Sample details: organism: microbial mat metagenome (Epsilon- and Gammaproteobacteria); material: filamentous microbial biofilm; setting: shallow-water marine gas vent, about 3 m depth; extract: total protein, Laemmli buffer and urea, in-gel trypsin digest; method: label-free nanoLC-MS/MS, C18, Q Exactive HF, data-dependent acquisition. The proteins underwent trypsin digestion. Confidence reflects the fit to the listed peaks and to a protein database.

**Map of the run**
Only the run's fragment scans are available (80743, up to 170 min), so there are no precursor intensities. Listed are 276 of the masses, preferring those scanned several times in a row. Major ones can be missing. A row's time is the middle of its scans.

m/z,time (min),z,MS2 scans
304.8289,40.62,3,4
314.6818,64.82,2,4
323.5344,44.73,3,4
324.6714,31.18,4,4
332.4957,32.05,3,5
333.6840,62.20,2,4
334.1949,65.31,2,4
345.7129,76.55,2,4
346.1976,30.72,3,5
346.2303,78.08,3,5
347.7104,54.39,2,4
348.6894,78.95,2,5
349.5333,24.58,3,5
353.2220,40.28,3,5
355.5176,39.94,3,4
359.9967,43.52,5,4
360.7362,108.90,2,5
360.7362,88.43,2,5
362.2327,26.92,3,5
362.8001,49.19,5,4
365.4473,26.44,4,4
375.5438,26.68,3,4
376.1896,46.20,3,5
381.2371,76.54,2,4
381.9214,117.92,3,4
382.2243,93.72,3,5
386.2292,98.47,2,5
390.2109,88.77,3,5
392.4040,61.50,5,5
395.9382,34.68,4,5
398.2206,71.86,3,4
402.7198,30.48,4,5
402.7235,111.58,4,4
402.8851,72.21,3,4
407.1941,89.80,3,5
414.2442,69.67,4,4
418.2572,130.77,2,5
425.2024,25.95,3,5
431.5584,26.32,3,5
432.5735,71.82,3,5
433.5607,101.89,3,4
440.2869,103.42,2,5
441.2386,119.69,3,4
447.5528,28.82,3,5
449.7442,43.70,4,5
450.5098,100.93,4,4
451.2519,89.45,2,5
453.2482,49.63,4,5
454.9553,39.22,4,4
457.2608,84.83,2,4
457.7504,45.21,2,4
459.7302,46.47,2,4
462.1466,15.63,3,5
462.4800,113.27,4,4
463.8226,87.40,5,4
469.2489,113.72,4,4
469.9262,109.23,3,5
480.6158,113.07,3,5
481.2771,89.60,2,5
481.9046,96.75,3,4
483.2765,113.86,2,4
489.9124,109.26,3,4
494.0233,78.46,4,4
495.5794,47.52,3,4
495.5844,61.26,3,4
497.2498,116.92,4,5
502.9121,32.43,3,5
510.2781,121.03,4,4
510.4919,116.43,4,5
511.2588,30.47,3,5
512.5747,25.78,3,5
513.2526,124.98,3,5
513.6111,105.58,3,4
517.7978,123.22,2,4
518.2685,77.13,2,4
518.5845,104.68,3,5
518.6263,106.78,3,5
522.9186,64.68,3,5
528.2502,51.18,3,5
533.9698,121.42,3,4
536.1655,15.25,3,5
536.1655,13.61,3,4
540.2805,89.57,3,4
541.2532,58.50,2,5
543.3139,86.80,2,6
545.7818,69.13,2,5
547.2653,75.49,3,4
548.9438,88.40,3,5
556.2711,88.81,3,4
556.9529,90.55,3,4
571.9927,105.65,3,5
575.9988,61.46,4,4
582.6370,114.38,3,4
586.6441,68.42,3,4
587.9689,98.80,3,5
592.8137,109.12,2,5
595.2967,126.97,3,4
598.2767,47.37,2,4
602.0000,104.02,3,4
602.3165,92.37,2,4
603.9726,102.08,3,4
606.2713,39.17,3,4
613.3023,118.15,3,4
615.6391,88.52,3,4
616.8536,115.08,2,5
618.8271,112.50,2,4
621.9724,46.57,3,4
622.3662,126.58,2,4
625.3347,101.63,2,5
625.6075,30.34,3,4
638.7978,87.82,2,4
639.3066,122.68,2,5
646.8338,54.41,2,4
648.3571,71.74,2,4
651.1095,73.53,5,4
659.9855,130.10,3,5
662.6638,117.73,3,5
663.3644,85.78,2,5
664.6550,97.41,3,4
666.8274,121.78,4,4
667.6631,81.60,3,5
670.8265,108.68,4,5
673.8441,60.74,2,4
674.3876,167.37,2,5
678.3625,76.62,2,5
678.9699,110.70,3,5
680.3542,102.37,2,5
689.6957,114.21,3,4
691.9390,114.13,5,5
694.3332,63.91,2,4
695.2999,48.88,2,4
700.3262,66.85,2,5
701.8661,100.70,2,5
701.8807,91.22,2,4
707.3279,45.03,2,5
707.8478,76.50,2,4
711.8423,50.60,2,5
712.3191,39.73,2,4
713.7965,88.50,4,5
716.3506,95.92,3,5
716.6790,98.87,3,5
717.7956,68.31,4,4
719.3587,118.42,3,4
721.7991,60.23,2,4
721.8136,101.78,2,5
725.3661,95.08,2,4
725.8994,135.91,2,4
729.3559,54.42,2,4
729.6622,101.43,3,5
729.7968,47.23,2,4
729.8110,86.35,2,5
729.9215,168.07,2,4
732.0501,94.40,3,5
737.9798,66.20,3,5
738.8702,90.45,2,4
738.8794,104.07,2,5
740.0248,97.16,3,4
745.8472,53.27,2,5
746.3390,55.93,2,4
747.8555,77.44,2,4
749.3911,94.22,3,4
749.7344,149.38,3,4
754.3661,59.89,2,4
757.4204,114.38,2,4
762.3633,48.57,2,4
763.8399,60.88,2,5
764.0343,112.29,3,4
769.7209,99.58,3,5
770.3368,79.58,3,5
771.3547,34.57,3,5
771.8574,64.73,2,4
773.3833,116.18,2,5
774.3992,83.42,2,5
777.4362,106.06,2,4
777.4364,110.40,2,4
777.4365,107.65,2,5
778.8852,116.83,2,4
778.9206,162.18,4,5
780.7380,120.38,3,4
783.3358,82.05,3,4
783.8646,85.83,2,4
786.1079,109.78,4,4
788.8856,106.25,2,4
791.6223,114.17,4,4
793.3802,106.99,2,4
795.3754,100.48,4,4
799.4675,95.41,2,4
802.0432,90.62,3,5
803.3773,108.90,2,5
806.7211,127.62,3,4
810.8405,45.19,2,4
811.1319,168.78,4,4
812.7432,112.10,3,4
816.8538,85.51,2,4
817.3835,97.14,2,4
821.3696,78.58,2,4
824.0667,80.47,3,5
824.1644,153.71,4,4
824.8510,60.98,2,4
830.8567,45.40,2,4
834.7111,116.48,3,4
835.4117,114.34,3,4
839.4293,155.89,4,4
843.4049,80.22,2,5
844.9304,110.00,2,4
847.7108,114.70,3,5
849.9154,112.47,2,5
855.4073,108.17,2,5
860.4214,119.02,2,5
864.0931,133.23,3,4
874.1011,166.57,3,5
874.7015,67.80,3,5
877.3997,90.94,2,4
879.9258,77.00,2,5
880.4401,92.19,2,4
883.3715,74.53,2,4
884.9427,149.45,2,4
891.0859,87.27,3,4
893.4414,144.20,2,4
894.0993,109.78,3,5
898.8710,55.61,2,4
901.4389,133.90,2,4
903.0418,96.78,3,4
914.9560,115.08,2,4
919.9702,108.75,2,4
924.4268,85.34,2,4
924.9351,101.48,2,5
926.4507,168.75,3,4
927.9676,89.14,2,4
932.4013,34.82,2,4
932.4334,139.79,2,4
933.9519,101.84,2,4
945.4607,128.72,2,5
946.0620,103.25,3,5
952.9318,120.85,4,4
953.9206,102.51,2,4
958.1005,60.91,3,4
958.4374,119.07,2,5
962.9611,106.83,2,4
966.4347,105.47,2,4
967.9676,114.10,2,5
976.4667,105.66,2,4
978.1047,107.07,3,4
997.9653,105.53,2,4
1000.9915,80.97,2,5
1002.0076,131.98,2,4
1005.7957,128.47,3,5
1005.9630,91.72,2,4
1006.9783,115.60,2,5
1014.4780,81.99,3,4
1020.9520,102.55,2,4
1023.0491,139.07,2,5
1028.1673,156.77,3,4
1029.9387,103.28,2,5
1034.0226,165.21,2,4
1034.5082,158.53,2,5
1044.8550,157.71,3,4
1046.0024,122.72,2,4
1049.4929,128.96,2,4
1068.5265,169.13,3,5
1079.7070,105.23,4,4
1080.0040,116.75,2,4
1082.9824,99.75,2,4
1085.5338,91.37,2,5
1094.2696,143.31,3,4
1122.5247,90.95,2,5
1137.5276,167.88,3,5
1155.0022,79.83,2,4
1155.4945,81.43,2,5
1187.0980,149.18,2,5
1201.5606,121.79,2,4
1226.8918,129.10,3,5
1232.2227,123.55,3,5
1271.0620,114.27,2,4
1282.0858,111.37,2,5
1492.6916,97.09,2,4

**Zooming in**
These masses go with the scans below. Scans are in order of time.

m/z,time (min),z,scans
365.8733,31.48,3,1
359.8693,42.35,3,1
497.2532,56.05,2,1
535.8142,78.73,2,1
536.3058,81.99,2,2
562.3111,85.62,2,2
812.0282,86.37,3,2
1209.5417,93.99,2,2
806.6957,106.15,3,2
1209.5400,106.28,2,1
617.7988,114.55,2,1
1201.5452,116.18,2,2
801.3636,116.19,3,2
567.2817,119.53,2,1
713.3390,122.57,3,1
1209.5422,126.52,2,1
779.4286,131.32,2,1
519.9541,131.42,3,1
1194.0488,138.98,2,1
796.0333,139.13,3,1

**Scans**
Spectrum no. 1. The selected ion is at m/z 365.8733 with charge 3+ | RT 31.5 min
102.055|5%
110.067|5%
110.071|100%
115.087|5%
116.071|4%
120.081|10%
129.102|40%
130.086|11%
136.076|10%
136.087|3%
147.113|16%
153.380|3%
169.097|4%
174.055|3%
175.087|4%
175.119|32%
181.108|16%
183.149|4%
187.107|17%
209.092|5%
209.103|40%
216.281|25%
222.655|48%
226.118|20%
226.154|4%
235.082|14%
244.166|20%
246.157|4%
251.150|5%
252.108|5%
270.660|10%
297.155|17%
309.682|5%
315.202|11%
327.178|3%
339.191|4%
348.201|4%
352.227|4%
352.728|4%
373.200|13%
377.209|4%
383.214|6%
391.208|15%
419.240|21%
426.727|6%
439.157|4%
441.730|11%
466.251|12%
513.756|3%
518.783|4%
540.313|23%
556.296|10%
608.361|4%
Best hit: HAPLHPQAPK [0.99]
Marked peaks:
ion	m/z
imm H	110.07
y1-H2O	129.10
y1-NH3	130.09
y1	147.11
int(AP)	169.10
a2	181.11
b2	209.10
int(PQ)	226.12
y2-H2O	226.15
y2	244.17
int(LH)	251.15
y5++	270.66
int(PQA)	297.16
y3	315.20
b6++	327.18
y6++	339.19
int(PLH)	348.20
b7++	391.21
b4	419.24
b8++	426.73
b9-H2O++	466.25
y5	540.31
b5	556.30

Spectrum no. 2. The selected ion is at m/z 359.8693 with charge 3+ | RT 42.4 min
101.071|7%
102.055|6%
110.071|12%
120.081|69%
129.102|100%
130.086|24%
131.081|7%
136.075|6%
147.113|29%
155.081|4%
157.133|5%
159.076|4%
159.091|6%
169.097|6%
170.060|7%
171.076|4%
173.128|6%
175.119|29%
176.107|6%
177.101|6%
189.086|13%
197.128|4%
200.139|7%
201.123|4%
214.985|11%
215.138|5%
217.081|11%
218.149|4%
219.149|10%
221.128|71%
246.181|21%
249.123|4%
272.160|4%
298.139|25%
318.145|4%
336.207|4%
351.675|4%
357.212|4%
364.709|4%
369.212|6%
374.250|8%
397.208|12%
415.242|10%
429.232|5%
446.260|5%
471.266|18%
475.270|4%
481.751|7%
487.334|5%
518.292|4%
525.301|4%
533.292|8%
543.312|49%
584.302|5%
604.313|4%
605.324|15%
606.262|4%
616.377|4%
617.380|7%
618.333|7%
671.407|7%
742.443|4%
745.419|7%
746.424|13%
Best hit: TFSAKPAEVK [0.99]
Marked peaks:
ion	m/z
imm E	102.06
imm F	120.08
y1-H2O	129.10
y1-NH3	130.09
int(SA-CO)	131.08
y1	147.11
int(SA)	159.08
int(PA)	169.10
int(AK)	200.14
a2	221.13
y2	246.18
b2	249.12
y5++	272.16
int(PAE)	298.14
b3-H2O	318.15
y6++	336.21
y3-H2O	357.21
int(PAEV)	397.21
y8++	415.24
y4-NH3	429.23
y4	446.26
y5-H2O	525.30
y5	543.31
y6	671.41
y7	742.44

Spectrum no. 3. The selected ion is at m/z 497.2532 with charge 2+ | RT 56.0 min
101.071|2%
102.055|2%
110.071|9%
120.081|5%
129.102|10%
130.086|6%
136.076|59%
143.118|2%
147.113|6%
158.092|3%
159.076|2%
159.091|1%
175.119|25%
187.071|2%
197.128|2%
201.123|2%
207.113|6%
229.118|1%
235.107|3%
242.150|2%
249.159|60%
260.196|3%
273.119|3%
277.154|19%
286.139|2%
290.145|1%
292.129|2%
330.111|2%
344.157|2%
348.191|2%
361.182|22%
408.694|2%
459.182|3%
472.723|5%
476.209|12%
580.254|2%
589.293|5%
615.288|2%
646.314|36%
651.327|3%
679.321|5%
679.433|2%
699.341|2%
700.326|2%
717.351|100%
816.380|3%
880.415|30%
Best hit: IYAGIDADR [0.99]
Marked peaks:
ion	m/z
imm Y	136.08
y1-NH3	158.09
int(DA-CO)	159.08
y1	175.12
int(DA)	187.07
int(ID-CO)	201.12
int(YA-CO)	207.11
int(ID)	229.12
int(YA)	235.11
int(AGI)	242.15
a2	249.16
y2-NH3	273.12
b2	277.15
int(GID)	286.14
y2	290.15
int(YAG)	292.13
y3-NH3	344.16
b3	348.19
y3	361.18
y4-NH3	459.18
y4	476.21
y5	589.29
y6	646.31
y7-H2O	699.34
y7-NH3	700.33
y7	717.35
y8	880.42

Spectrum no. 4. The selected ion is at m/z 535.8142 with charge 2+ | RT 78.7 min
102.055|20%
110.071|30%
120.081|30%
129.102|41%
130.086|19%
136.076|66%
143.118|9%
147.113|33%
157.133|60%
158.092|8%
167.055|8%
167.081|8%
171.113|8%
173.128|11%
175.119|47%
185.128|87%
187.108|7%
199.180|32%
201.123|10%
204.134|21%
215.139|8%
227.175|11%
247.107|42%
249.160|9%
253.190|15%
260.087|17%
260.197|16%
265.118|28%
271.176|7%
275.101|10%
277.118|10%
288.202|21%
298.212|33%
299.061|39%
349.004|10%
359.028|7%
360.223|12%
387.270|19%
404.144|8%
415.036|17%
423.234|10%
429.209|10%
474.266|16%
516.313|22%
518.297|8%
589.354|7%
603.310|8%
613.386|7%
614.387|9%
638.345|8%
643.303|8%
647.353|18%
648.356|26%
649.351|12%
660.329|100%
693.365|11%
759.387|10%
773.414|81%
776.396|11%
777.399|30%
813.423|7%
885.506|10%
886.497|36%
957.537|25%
Best hit: IAIIGENGVGK [0.99]
Marked peaks:
ion	m/z
imm E	102.06
y1-H2O	129.10
y1-NH3	130.09
y1	147.11
a2	157.13
b2	185.13
y2-NH3	187.11
y2	204.13
b3	298.21
y4	360.22
y5	474.27
y6	603.31
y7-NH3	643.30
y7	660.33
y8	773.41
y9	886.50
y10	957.54

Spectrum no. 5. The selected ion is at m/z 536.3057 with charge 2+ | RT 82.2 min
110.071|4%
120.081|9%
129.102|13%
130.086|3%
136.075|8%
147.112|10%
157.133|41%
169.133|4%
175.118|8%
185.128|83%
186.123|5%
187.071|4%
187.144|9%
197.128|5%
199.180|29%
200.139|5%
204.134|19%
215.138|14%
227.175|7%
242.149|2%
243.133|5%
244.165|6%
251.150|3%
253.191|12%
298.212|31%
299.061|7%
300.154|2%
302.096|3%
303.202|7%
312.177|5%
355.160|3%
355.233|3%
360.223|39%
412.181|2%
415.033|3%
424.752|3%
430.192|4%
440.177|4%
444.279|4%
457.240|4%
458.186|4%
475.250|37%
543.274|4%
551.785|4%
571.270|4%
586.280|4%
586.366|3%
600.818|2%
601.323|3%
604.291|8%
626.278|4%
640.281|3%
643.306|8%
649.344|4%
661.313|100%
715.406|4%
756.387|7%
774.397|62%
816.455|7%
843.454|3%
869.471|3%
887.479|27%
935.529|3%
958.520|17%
Relative to scan 4, the neutral mass is about 0.98 Da heavier. The peaks in common include that scan's b2, b3, y1, y2 and y4. Shifted by that mass: that scan's y5 to 475.25, y6 to 604.29, y7 to 661.31, y8 to 774.40, y9 to 887.48.
Best hit: IAIIGEN[+0.9840]GVGK [0.99]
Marked peaks:
ion	m/z
y1-H2O	129.10
y1-NH3	130.09
y1	147.11
a2	157.13
b2	185.13
y2-H2O	186.12
int(GE)	187.07
int(II-CO)	199.18
y2	204.13
int(II)	227.18
b3	298.21
int(IGE)	300.15
int(GEN[+0.9840])	302.10
y3	303.20
int(AIIG)	355.23
y4	360.22
y5	475.25
y6-H2O	586.28
y6	604.29
y7-H2O	643.31
y7	661.31
y8-H2O	756.39
y8	774.40
y9-H2O	869.47
y9	887.48
y10	958.52

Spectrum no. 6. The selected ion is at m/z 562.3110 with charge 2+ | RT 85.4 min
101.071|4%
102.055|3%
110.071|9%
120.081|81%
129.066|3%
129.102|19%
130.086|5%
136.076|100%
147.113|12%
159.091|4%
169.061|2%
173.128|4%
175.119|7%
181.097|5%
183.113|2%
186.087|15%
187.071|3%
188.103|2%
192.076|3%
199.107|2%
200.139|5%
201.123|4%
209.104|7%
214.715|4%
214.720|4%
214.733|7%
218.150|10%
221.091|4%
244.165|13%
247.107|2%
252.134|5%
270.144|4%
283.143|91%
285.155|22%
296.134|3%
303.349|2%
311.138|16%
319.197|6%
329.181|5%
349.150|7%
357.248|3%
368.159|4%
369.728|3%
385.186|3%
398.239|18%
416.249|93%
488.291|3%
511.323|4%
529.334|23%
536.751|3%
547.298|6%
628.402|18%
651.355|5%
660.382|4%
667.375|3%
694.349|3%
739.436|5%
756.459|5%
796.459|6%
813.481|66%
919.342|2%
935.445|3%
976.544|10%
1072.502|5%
Best hit: FYGQVLPTAK [0.99]
Marked peaks:
ion	m/z
imm Q	101.07
imm F	120.08
y1-H2O	129.10
y1-NH3	130.09
imm Y	136.08
y1	147.11
int(PT-H2O)	181.10
int(GQ)	186.09
int(PT)	199.11
y2-H2O	200.14
y2-NH3	201.12
y2	218.15
int(YG)	221.09
int(PTA-H2O)	252.13
int(PTA)	270.14
a2	283.14
int(GQV)	285.16
b2	311.14
y3	319.20
int(YGQ)	349.15
b3	368.16
y7-H2O++	369.73
y4-H2O	398.24
y4	416.25
y5-H2O	511.32
y5	529.33
y6	628.40
y7-NH3	739.44
y7	756.46
y8-NH3	796.46
y8	813.48
y9	976.54

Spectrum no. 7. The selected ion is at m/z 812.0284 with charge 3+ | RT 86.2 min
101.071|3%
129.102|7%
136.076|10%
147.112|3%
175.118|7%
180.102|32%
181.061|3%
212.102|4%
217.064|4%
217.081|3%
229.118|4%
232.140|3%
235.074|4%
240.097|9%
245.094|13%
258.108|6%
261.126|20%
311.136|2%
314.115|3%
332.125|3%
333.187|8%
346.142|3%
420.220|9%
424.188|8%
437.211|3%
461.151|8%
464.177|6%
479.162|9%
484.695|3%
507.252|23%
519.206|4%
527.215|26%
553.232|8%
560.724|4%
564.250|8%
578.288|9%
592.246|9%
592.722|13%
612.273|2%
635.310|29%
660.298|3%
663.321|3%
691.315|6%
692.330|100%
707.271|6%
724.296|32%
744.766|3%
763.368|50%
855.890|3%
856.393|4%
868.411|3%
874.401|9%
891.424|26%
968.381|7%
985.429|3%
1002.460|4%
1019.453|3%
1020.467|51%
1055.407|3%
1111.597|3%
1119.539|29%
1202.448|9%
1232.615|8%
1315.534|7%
Best hit: LM[+15.9949]YEGNPM[+31.9898]SMIVEQAGGASSTGR [0.55] / LM[+15.9949]YEGNPMSM[+31.9898]IVEQAGGASSTGR [0.35]
Marked peaks under the best match:
ion	m/z
imm Q	101.07
imm Y	136.08
y1	175.12
int(NP)	212.10
int(VE)	229.12
y2	232.14
int(EQ-H2O)	240.10
int(EQ)	258.11
b2	261.13
y3	333.19
y4	420.22
b3	424.19
y10-H2O++	437.21
int(YEGN)	464.18
int(PM[+31.9898]SM)	479.16
y5	507.25
b4	553.23
y6	578.29
b5-H2O	592.25
y7	635.31
b6-CH4SO	660.30
int(PM[+31.9898]SMIV)	691.32
y8	692.33
b6-NH3	707.27
b6	724.30
y9	763.37
y17++	855.89
y17++ M+1	856.39
y10-NH3	874.40
y10	891.42
y11-H2O	1002.46
y11	1020.47
y12	1119.54
b10	1202.45
y13	1232.62
b11	1315.53

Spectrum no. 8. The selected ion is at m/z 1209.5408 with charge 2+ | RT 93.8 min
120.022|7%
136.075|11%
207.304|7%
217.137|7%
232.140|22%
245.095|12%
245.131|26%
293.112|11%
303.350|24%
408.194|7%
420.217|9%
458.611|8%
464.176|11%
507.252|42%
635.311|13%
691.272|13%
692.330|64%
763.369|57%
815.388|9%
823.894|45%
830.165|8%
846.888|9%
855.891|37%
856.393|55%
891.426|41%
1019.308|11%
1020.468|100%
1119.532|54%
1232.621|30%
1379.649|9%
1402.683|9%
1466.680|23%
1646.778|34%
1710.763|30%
Best hit: LMYEGNPM[+15.9949]SM[+15.9949]IVEQAGGASSTGR [0.99]
Marked peaks:
ion	m/z
imm Y	136.08
a2	217.14
y2	232.14
int(PM[+15.9949])	245.10
b2	245.13
int(YE)	293.11
b3	408.19
y4	420.22
int(YEGN)	464.18
y5	507.25
y7	635.31
b6-NH3	691.27
y8	692.33
y9	763.37
y17-CH4SO++	823.89
y17-H2O++	846.89
y17++	855.89
y17++ M+1	856.39
y10	891.43
y11	1020.47
y12	1119.53
y13	1232.62
y14	1379.65
y15-CH4SO	1402.68
y15	1466.68
y17-CH4SO	1646.78
y17	1710.76

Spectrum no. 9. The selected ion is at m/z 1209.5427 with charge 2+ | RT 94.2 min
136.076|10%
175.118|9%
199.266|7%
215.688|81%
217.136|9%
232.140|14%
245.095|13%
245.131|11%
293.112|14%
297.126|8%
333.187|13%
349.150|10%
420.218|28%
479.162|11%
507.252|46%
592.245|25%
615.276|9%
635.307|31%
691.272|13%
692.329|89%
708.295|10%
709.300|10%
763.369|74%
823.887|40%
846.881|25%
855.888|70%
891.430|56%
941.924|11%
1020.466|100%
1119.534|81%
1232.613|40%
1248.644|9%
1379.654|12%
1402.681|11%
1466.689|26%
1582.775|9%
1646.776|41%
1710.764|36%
Same precursor as scan 8 and at about the same time. Recurring here: scan 8's y10, y11, y12, y13, y14, y15, y17 and y17++.
Best hit: LMYEGNPM[+15.9949]SM[+15.9949]IVEQAGGASSTGR [0.99]
Marked peaks:
ion	m/z
imm Y	136.08
y1	175.12
a2	217.14
y2	232.14
int(PM[+15.9949])	245.10
b2	245.13
int(YE)	293.11
y3	333.19
y4	420.22
int(PM[+15.9949]SM[+15.9949])	479.16
y5	507.25
int(PM[+15.9949]SM[+15.9949]I)	592.25
y7	635.31
b6-NH3	691.27
y8	692.33
b6	708.30
y9	763.37
y17-CH4SO++	823.89
y17-H2O++	846.88
y17++	855.89
y10	891.43
y11	1020.47
y12	1119.53
y13	1232.61
y14	1379.65
y15-CH4SO	1402.68
y15	1466.69
y17-CH4SO	1646.78
y17	1710.76

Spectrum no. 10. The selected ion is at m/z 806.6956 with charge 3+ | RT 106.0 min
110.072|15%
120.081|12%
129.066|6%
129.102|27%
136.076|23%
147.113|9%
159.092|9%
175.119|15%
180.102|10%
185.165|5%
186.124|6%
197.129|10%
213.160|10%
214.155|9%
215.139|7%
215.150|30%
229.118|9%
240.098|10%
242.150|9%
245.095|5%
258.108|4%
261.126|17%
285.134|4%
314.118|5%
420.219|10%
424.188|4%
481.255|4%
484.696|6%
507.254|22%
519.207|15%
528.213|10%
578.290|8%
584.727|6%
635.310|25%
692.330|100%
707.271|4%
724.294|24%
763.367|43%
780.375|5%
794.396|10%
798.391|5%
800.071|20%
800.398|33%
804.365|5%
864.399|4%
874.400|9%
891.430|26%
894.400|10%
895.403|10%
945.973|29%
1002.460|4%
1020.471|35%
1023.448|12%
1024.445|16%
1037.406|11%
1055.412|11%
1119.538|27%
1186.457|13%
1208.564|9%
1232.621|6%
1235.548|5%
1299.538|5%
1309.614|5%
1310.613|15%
The same neutral mass as scan 8, at another charge, but 12 min later. A modification may sit on another residue here, which would move the fragments between the two sites. Shared peaks include scan 8's y5, y7, y8, y9, y10, y11, y12 and y13.
Best hit: LM[+15.9949]YEGNPM[+15.9949]SMIVEQAGGASSTGR [0.99]
Marked peaks:
ion	m/z
int(AG)	129.07
imm Y	136.08
y1	175.12
int(IV-CO)	185.17
b2-CH4SO	197.13
int(IV)	213.16
int(VE)	229.12
int(EQ-H2O)	240.10
int(PM[+15.9949])	245.10
int(EQ)	258.11
b2	261.13
y4	420.22
b3	424.19
y5	507.25
y6	578.29
y7	635.31
y8	692.33
b6-NH3	707.27
b6	724.29
y9	763.37
y10-NH3	874.40
y10	891.43
y11-H2O	1002.46
y11	1020.47
b9-H2O	1037.41
b9	1055.41
y12	1119.54
b10	1186.46
y13	1232.62
b11-CH4SO	1235.55
b11	1299.54
Probable co-eluting peptide: QLFHPEQLITGKEDAANNYAR, charge 3, m/z 805.74; its peaks: b2 242.15, y8 894.40, y9 1023.45, y11 1208.56, y12 1309.61

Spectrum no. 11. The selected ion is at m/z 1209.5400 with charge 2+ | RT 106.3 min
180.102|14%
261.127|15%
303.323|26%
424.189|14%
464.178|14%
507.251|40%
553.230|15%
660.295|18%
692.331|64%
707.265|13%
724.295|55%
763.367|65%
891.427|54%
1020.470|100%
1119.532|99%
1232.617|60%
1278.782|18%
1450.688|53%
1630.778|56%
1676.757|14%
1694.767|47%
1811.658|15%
The same neutral mass as scan 10, at another charge and at about the same time. Recurring here: scan 10's b6, y5, y8, y9, y10, y11, y12 and y13.
Best hit: LM[+15.9949]YEGNPM[+15.9949]SMIVEQAGGASSTGR [0.90] / LM[+15.9949]YEGNPMSM[+15.9949]IVEQAGGASSTGR [0.05]
Marked peaks under the best match:
ion	m/z
b2	261.13
b3	424.19
int(YEGN)	464.18
y5	507.25
b4	553.23
b6-CH4SO	660.30
y8	692.33
b6-NH3	707.27
b6	724.30
y9	763.37
y10	891.43
y11	1020.47
y12	1119.53
y13	1232.62
y15	1450.69
y17-CH4SO	1630.78
y17-H2O	1676.76
y17	1694.77

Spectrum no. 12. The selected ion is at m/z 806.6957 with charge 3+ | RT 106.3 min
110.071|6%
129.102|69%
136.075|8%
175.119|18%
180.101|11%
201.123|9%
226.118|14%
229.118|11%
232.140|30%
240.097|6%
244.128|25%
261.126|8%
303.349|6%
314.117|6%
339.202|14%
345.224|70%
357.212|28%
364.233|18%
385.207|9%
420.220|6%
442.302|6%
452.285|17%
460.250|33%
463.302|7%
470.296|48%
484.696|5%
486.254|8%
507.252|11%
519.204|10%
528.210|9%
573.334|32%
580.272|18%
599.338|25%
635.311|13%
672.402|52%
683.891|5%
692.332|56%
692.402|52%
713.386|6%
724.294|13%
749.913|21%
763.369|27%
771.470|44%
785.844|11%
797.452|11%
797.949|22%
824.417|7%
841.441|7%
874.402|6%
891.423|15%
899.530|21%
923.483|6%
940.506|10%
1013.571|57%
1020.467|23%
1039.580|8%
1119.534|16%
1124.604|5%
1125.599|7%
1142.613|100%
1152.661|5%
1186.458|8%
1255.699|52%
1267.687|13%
The same neutral mass as scan 11, at another charge and at about the same time. Shared peaks include scan 11's b2, b6, y5, y8, y9, y10, y11 and y12.
Best hit: LM[+15.9949]YEGNPM[+15.9949]SMIVEQAGGASSTGR [0.85] / LM[+15.9949]YEGNPMSM[+15.9949]IVEQAGGASSTGR [0.15]
Marked peaks under the best match:
ion	m/z
imm Y	136.08
y1	175.12
y2	232.14
b2	261.13
y4	420.22
y5	507.25
y7	635.31
y8	692.33
b6	724.29
y9	763.37
y10-NH3	874.40
y10	891.42
y11	1020.47
y12	1119.53
b10	1186.46

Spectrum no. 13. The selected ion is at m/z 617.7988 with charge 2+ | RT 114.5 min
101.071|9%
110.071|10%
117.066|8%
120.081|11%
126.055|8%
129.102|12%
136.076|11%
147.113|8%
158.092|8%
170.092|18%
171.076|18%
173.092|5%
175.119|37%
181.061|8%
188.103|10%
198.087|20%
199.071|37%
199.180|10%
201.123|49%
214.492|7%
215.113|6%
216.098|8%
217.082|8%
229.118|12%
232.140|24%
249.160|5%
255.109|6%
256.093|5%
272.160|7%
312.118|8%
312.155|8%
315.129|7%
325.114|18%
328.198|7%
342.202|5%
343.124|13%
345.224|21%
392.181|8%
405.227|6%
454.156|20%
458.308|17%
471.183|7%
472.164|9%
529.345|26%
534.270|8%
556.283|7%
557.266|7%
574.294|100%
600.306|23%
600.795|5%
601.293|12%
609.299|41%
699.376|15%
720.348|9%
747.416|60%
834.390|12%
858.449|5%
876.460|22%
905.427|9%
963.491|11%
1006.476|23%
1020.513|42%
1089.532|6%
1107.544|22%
Best hit: DITANWEMVR [0.99]
Marked peaks:
ion	m/z
y1-NH3	158.09
y1	175.12
a2	201.12
b2	229.12
b3-H2O	312.16
y3	405.23
y4	534.27
y5	720.35
y6	834.39
y7	905.43
y8	1006.48

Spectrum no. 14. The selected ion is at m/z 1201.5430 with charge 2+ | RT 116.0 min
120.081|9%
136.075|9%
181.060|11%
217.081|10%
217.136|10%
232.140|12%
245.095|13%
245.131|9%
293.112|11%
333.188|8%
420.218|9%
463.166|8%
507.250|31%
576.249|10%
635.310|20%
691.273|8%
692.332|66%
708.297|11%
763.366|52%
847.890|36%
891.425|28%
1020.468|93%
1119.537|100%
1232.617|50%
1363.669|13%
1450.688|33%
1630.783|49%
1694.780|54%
Compared with scan 10, this peptide measures about 15.99 Da lighter. The peaks in common include scan 10's y5, y7, y8, y9, y10, y11, y12 and y13. Shifted by that mass: that scan's b2 to 245.13, b6 to 708.30.
Best hit: LMYEGNPM[+15.9949]SMIVEQAGGASSTGR [0.99]
Marked peaks:
ion	m/z
imm Y	136.08
a2	217.14
y2	232.14
int(PM[+15.9949])	245.10
b2	245.13
int(YE)	293.11
y3	333.19
y4	420.22
int(PM[+15.9949]SM)	463.17
y5	507.25
b5-H2O	576.25
y7	635.31
b6-NH3	691.27
y8	692.33
b6	708.30
y9	763.37
y17++	847.89
y10	891.43
y11	1020.47
y12	1119.54
y13	1232.62
y14	1363.67
y15	1450.69
y17-CH4SO	1630.78
y17	1694.78

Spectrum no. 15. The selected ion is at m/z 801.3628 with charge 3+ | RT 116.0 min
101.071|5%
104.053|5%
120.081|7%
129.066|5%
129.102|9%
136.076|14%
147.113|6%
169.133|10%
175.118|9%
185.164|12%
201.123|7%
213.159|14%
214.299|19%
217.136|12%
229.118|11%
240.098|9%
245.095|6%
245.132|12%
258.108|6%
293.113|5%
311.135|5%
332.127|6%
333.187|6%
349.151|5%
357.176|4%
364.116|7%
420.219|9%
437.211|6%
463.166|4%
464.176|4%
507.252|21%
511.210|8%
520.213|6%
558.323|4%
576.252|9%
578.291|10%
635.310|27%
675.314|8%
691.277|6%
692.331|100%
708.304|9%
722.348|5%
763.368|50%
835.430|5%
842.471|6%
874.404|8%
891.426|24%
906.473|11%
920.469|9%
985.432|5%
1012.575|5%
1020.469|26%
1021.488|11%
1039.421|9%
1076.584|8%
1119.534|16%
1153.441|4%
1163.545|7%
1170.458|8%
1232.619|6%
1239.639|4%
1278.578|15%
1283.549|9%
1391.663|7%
Same neutral mass as scan 14, in a different charge state and at about the same time. Recurring here: that scan's y5, y7, y8, y9, y10, y11, y12 and y13.
Best hit: LMYEGNPM[+15.9949]SMIVEQAGGASSTGR [0.95]
Marked peaks:
ion	m/z
imm Q	101.07
imm M	104.05
int(AG)	129.07
imm Y	136.08
y1	175.12
int(IV-CO)	185.16
int(VE-CO)	201.12
int(IV)	213.16
a2	217.14
int(VE)	229.12
int(EQ-H2O)	240.10
int(PM[+15.9949])	245.10
b2	245.13
int(EQ)	258.11
int(YE)	293.11
int(PM[+15.9949]S)	332.13
y3	333.19
int(VEQ)	357.18
y4	420.22
y10-H2O++	437.21
int(PM[+15.9949]SM)	463.17
int(YEGN)	464.18
y5	507.25
b5-H2O	576.25
y6	578.29
y7	635.31
b6-NH3	691.28
y8	692.33
b6	708.30
y9	763.37
y10-NH3	874.40
y10	891.43
y11	1020.47
b9	1039.42
y12	1119.53
b10-NH3	1153.44
b10	1170.46
y13	1232.62
b11	1283.55

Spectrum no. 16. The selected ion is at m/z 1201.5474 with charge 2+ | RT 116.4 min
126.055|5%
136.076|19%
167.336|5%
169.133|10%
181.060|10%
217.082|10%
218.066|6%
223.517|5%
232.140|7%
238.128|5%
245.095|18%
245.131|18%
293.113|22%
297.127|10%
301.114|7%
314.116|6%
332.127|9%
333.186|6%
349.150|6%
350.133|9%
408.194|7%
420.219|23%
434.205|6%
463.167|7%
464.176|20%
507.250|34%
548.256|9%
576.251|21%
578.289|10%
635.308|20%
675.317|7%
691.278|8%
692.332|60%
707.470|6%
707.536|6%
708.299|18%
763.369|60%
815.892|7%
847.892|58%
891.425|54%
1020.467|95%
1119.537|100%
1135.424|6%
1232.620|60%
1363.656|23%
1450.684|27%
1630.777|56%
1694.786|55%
The same precursor as scan 14 and at about the same time. Shared peaks include scan 14's y10, y11, y12, y13, y14, y15, y17 and y17++.
Best hit: LMYEGNPM[+15.9949]SMIVEQAGGASSTGR [0.99]
Marked peaks:
ion	m/z
imm Y	136.08
y2	232.14
int(PM[+15.9949])	245.10
b2	245.13
int(YE)	293.11
int(EGN)	301.11
int(PM[+15.9949]S-H2O)	314.12
int(PM[+15.9949]S)	332.13
y3	333.19
int(YEG)	350.13
b3	408.19
y4	420.22
int(PM[+15.9949]SM)	463.17
int(YEGN)	464.18
y5	507.25
b5-H2O	576.25
y6	578.29
y7	635.31
int(PM[+15.9949]SMIV)	675.32
b6-NH3	691.28
y8	692.33
b6	708.30
y9	763.37
y17-CH4SO++	815.89
y17++	847.89
y10	891.43
y11	1020.47
y12	1119.54
y13	1232.62
y14	1363.66
y15	1450.68
y17-CH4SO	1630.78
y17	1694.79

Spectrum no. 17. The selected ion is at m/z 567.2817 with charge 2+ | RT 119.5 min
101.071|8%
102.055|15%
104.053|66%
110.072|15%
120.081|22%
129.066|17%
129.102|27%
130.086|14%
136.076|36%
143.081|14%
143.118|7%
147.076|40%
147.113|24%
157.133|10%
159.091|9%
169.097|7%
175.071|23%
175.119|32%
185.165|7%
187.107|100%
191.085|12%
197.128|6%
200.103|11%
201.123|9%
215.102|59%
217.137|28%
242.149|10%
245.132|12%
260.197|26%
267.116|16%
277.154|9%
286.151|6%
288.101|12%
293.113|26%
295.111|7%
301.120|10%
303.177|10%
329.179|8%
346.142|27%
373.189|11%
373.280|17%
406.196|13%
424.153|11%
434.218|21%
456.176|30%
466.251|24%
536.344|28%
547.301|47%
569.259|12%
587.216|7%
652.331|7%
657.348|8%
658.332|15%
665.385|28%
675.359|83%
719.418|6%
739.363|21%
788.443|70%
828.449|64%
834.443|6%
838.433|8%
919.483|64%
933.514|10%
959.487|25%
Best hit: SSMYEYLLK [0.99]
Marked peaks:
ion	m/z
imm E	102.06
imm M	104.05
y1-H2O	129.10
y1-NH3	130.09
imm Y	136.08
a2	147.08
y1	147.11
b2	175.07
y2	260.20
b3-H2O	288.10
y3	373.28
int(EYL)	406.20
int(MYE)	424.15
int(YEY)	456.18
y4	536.34
int(YEYL)	569.26
int(MYEY)	587.22
y5	665.39
y6	828.45
y7	959.49

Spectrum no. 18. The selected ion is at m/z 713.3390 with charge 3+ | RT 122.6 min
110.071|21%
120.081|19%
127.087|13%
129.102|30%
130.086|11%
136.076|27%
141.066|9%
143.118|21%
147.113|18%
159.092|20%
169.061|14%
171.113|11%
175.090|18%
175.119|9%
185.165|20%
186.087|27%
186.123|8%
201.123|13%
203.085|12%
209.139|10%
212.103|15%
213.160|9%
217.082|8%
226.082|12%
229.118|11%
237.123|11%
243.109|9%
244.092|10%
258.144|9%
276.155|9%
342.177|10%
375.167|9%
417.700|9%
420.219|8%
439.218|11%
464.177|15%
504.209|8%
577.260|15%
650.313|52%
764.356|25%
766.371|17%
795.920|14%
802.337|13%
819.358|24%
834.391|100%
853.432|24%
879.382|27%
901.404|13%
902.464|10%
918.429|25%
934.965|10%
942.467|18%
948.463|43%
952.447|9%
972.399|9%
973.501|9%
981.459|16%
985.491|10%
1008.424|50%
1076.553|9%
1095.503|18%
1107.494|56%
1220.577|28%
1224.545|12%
Best hit: ANYDIQNVLVEDNPNYEK [0.99]
Marked peaks:
ion	m/z
y1-H2O	129.10
y1-NH3	130.09
imm Y	136.08
y1	147.11
b2-NH3	169.06
int(VL-CO)	185.17
b2	186.09
int(DI-CO)	201.12
int(NP)	212.10
int(VL)	213.16
int(DI)	229.12
int(QN)	243.11
y2-H2O	258.14
y2	276.16
int(QNV)	342.18
int(PNY)	375.17
y3	439.22
b4	464.18
int(PNYE)	504.21
b5	577.26
y5	650.31
y6	764.36
b7-NH3	802.34
b7	819.36
y7	879.38
b8-NH3	901.40
b8	918.43
y8	1008.42
y9	1107.49
y10	1220.58

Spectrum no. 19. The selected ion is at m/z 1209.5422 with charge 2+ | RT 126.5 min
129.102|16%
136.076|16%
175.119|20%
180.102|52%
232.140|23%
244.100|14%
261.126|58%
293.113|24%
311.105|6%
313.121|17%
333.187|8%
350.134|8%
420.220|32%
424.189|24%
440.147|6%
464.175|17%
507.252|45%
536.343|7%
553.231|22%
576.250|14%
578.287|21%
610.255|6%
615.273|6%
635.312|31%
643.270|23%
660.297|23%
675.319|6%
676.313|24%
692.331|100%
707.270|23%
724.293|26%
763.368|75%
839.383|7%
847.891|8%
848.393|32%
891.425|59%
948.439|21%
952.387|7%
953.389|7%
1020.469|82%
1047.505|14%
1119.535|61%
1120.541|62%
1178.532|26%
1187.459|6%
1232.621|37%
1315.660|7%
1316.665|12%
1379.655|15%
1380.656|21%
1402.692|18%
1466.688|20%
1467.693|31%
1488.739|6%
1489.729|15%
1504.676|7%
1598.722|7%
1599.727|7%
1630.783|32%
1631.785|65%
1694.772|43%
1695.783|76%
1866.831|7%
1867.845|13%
The same precursor as scan 9, but 32 min later. A modification may sit on another residue here, which would move the fragments between the two sites. Recurring here: scan 9's y8, y9, y10, y11, y12, y13, y14 and y15.
Best hit: LM[+15.9949]YEGNPMSM[+15.9949]IVEQAGGASSTGR [0.99]
Marked peaks:
ion	m/z
imm Y	136.08
y1	175.12
y2	232.14
b2	261.13
int(YE)	293.11
int(M[+15.9949]Y)	311.11
y3	333.19
int(YEG)	350.13
y4	420.22
b3	424.19
int(M[+15.9949]YE)	440.15
int(YEGN)	464.18
y5	507.25
b4	553.23
int(PMSM[+15.9949]I)	576.25
y6	578.29
b5	610.26
y7	635.31
b6-CH4SO	660.30
int(PMSM[+15.9949]IV)	675.32
y8	692.33
b6-NH3	707.27
b6	724.29
y9	763.37
y17-NH3++	839.38
y17++	847.89
y10	891.43
b8	952.39
b8 M+1	953.39
y11	1020.47
y12	1119.54
y12 M+1	1120.54
y13	1232.62
y14-CH4SO	1315.66
y14	1379.66
y14 M+1	1380.66
y15-CH4SO	1402.69
y15	1466.69
y15 M+1	1467.69
y17-CH4SO	1630.78
y17	1694.77
y17 M+1	1695.78

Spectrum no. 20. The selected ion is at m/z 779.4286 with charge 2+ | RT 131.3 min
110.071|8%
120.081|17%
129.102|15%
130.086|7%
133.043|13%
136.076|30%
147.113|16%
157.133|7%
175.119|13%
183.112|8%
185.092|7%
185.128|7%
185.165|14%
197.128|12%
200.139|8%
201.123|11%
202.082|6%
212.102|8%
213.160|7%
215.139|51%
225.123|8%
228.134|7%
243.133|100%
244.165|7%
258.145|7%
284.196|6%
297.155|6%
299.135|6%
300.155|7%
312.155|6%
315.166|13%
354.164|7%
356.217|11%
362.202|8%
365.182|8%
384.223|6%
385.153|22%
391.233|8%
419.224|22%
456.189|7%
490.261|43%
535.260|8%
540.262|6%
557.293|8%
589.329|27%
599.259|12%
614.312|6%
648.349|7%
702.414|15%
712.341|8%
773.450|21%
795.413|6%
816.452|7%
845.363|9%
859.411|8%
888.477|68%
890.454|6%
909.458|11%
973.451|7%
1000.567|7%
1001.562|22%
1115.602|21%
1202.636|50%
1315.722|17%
Best hit: IDITNIDALVAGSQK [0.99]
Marked peaks:
ion	m/z
y1-H2O	129.10
y1-NH3	130.09
y1	147.11
a2	201.12
int(VAG)	228.13
y2-NH3	258.15
int(ALV)	284.20
int(IDA)	300.16
int(VAGS)	315.17
y3	362.20
y4	419.22
y5	490.26
b5-NH3	540.26
b5	557.29
y6	589.33
y7	702.41
y8	773.45
y9	888.48
y10	1001.56
y11	1115.60

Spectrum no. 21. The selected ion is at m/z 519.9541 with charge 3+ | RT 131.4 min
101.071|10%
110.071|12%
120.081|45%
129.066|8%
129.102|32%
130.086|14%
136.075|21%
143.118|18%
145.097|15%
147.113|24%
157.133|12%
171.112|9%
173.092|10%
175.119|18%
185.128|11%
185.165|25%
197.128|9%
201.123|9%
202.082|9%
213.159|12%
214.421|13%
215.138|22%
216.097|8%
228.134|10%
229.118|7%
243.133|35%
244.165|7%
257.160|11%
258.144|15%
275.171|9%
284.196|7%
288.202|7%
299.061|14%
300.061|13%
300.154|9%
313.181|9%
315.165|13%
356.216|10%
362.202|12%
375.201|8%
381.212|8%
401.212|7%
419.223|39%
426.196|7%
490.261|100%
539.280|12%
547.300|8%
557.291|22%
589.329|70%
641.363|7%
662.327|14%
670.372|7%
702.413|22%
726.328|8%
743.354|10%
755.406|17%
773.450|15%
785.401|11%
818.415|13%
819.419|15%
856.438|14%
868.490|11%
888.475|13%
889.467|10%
The same neutral mass as scan 20, at another charge and at about the same time. Shared peaks include that scan's y1, y3, y4, y5, y6, y7, y8 and y9.
Best hit: IDITNIDALVAGSQK [0.99]
Marked peaks:
ion	m/z
imm Q	101.07
int(AG)	129.07
y1-H2O	129.10
y1-NH3	130.09
int(VA-CO)	143.12
y1	147.11
int(AL-CO)	157.13
int(VA)	171.11
y3-NH3++	173.09
int(AL)	185.13
int(LV-CO)	185.17
int(IT-H2O)	197.13
a2	201.12
int(LV)	213.16
int(IT)	215.14
int(TN)	216.10
int(NI)	228.13
b2	229.12
y2-H2O	257.16
y2-NH3	258.14
y2	275.17
int(ALV)	284.20
int(IDA)	300.15
int(VAGS)	315.17
y3	362.20
y4-H2O	401.21
y4	419.22
y5	490.26
b5-H2O	539.28
b5	557.29
y6	589.33
b6	670.37
y7	702.41
y8	773.45
b7	785.40
b8	856.44
y9	888.48

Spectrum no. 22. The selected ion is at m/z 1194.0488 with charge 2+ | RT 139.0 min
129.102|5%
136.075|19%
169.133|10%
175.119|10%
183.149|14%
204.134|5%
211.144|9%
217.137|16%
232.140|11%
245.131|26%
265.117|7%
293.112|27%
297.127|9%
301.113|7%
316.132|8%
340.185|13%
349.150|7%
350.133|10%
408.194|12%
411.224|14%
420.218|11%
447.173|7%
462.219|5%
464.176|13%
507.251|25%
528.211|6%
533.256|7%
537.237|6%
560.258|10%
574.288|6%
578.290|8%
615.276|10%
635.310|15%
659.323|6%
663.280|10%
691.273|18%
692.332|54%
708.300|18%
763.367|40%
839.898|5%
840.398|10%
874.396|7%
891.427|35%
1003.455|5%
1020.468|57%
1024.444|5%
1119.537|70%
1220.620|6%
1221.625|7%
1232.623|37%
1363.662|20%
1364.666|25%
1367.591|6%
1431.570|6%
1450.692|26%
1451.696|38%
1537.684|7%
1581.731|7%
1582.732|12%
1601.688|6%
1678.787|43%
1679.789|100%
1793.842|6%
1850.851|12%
Best hit: LMYEGNPMSMIVEQAGGASSTGR isolated at M+1 [0.99]
Marked peaks:
ion	m/z
imm Y	136.08
y1	175.12
a2	217.14
y2	232.14
b2	245.13
int(YE-CO)	265.12
int(YE)	293.11
int(EGN)	301.11
int(PMS)	316.13
int(YEG)	350.13
b3	408.19
y4	420.22
int(PMSM)	447.17
int(YEGN)	464.18
y5	507.25
b4	537.24
int(PMSMI)	560.26
y6	578.29
y7	635.31
int(PMSMIV)	659.32
b6-NH3	691.27
y8	692.33
b6	708.30
y9	763.37
y17++	839.90
y17++ M+1	840.40
y10-NH3	874.40
y10	891.43
y11	1020.47
y12	1119.54
y13	1232.62
y14	1363.66
y14 M+1	1364.67
y15	1450.69
y15 M+1	1451.70
y16	1581.73
y16 M+1	1582.73
y17	1678.79
y17 M+1	1679.79

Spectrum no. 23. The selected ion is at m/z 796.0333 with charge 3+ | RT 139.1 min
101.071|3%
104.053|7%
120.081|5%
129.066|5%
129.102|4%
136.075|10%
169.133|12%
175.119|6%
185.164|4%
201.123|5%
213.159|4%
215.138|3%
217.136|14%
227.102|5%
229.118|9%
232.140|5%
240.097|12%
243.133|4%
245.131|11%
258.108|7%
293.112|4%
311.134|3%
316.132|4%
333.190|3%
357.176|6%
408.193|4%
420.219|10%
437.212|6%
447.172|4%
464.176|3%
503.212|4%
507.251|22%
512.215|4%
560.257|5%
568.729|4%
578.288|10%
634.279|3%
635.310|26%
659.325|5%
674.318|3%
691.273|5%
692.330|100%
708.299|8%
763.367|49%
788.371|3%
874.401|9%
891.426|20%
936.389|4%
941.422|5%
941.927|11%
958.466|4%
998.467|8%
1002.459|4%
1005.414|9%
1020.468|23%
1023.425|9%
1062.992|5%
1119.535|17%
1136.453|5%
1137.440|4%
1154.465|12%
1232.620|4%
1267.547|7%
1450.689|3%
Relative to scan 15, the neutral mass is about 15.99 Da lighter. The peaks in common include that scan's y6, y7, y8, y9, y10, y11, y12 and y13. Moved by the same mass: that scan's b9 to 1023.43, b10 to 1154.47, b11 to 1267.55.
Best hit: LMYEGNPMSMIVEQAGGASSTGR [0.99]
Marked peaks:
ion	m/z
imm Q	101.07
imm M	104.05
int(AG)	129.07
imm Y	136.08
y1	175.12
int(IV-CO)	185.16
int(VE-CO)	201.12
int(IV)	213.16
a2	217.14
int(VE)	229.12
y2	232.14
int(EQ-H2O)	240.10
b2	245.13
int(EQ)	258.11
int(YE)	293.11
int(PMS)	316.13
y3	333.19
int(VEQ)	357.18
b3	408.19
y4	420.22
y10-H2O++	437.21
int(PMSM)	447.17
int(YEGN)	464.18
y5	507.25
int(PMSMI)	560.26
y6	578.29
y7	635.31
int(PMSMIV)	659.33
y8-H2O	674.32
b6-NH3	691.27
y8	692.33
b6	708.30
y9	763.37
y10-NH3	874.40
y10	891.43
b8	936.39
y11-H2O	1002.46
b9-H2O	1005.41
y11	1020.47
b9	1023.43
y12	1119.54
b10-H2O	1136.45
b10-NH3	1137.44
b10	1154.47
y13	1232.62
b11	1267.55
y15	1450.69

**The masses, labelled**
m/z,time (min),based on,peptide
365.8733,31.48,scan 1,HAPLHPQAPK
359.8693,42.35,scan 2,TFSAKPAEVK
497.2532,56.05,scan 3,IYAGIDADR
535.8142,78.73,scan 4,IAIIGENGVGK
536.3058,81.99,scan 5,IAIIGEN[+0.9840]GVGK
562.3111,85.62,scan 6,FYGQVLPTAK
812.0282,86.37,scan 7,LM[+15.9949]YEGNPM[+31.9898]SMIVEQAGGASSTGR (site uncertain)
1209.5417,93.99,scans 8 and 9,LMYEGNPM[+15.9949]SM[+15.9949]IVEQAGGASSTGR
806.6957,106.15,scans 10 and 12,LM[+15.9949]YEGNPM[+15.9949]SMIVEQAGGASSTGR
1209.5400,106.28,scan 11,LM[+15.9949]YEGNPM[+15.9949]SMIVEQAGGASSTGR (site uncertain)
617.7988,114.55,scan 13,DITANWEMVR
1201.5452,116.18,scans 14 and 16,LMYEGNPM[+15.9949]SMIVEQAGGASSTGR
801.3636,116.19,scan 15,LMYEGNPM[+15.9949]SMIVEQAGGASSTGR
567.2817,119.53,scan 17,SSMYEYLLK
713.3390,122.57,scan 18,ANYDIQNVLVEDNPNYEK
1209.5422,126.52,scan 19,LM[+15.9949]YEGNPMSM[+15.9949]IVEQAGGASSTGR
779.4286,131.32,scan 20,IDITNIDALVAGSQK
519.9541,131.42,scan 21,IDITNIDALVAGSQK
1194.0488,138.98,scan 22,LMYEGNPMSMIVEQAGGASSTGR isolated at M+1
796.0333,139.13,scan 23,LMYEGNPMSMIVEQAGGASSTGR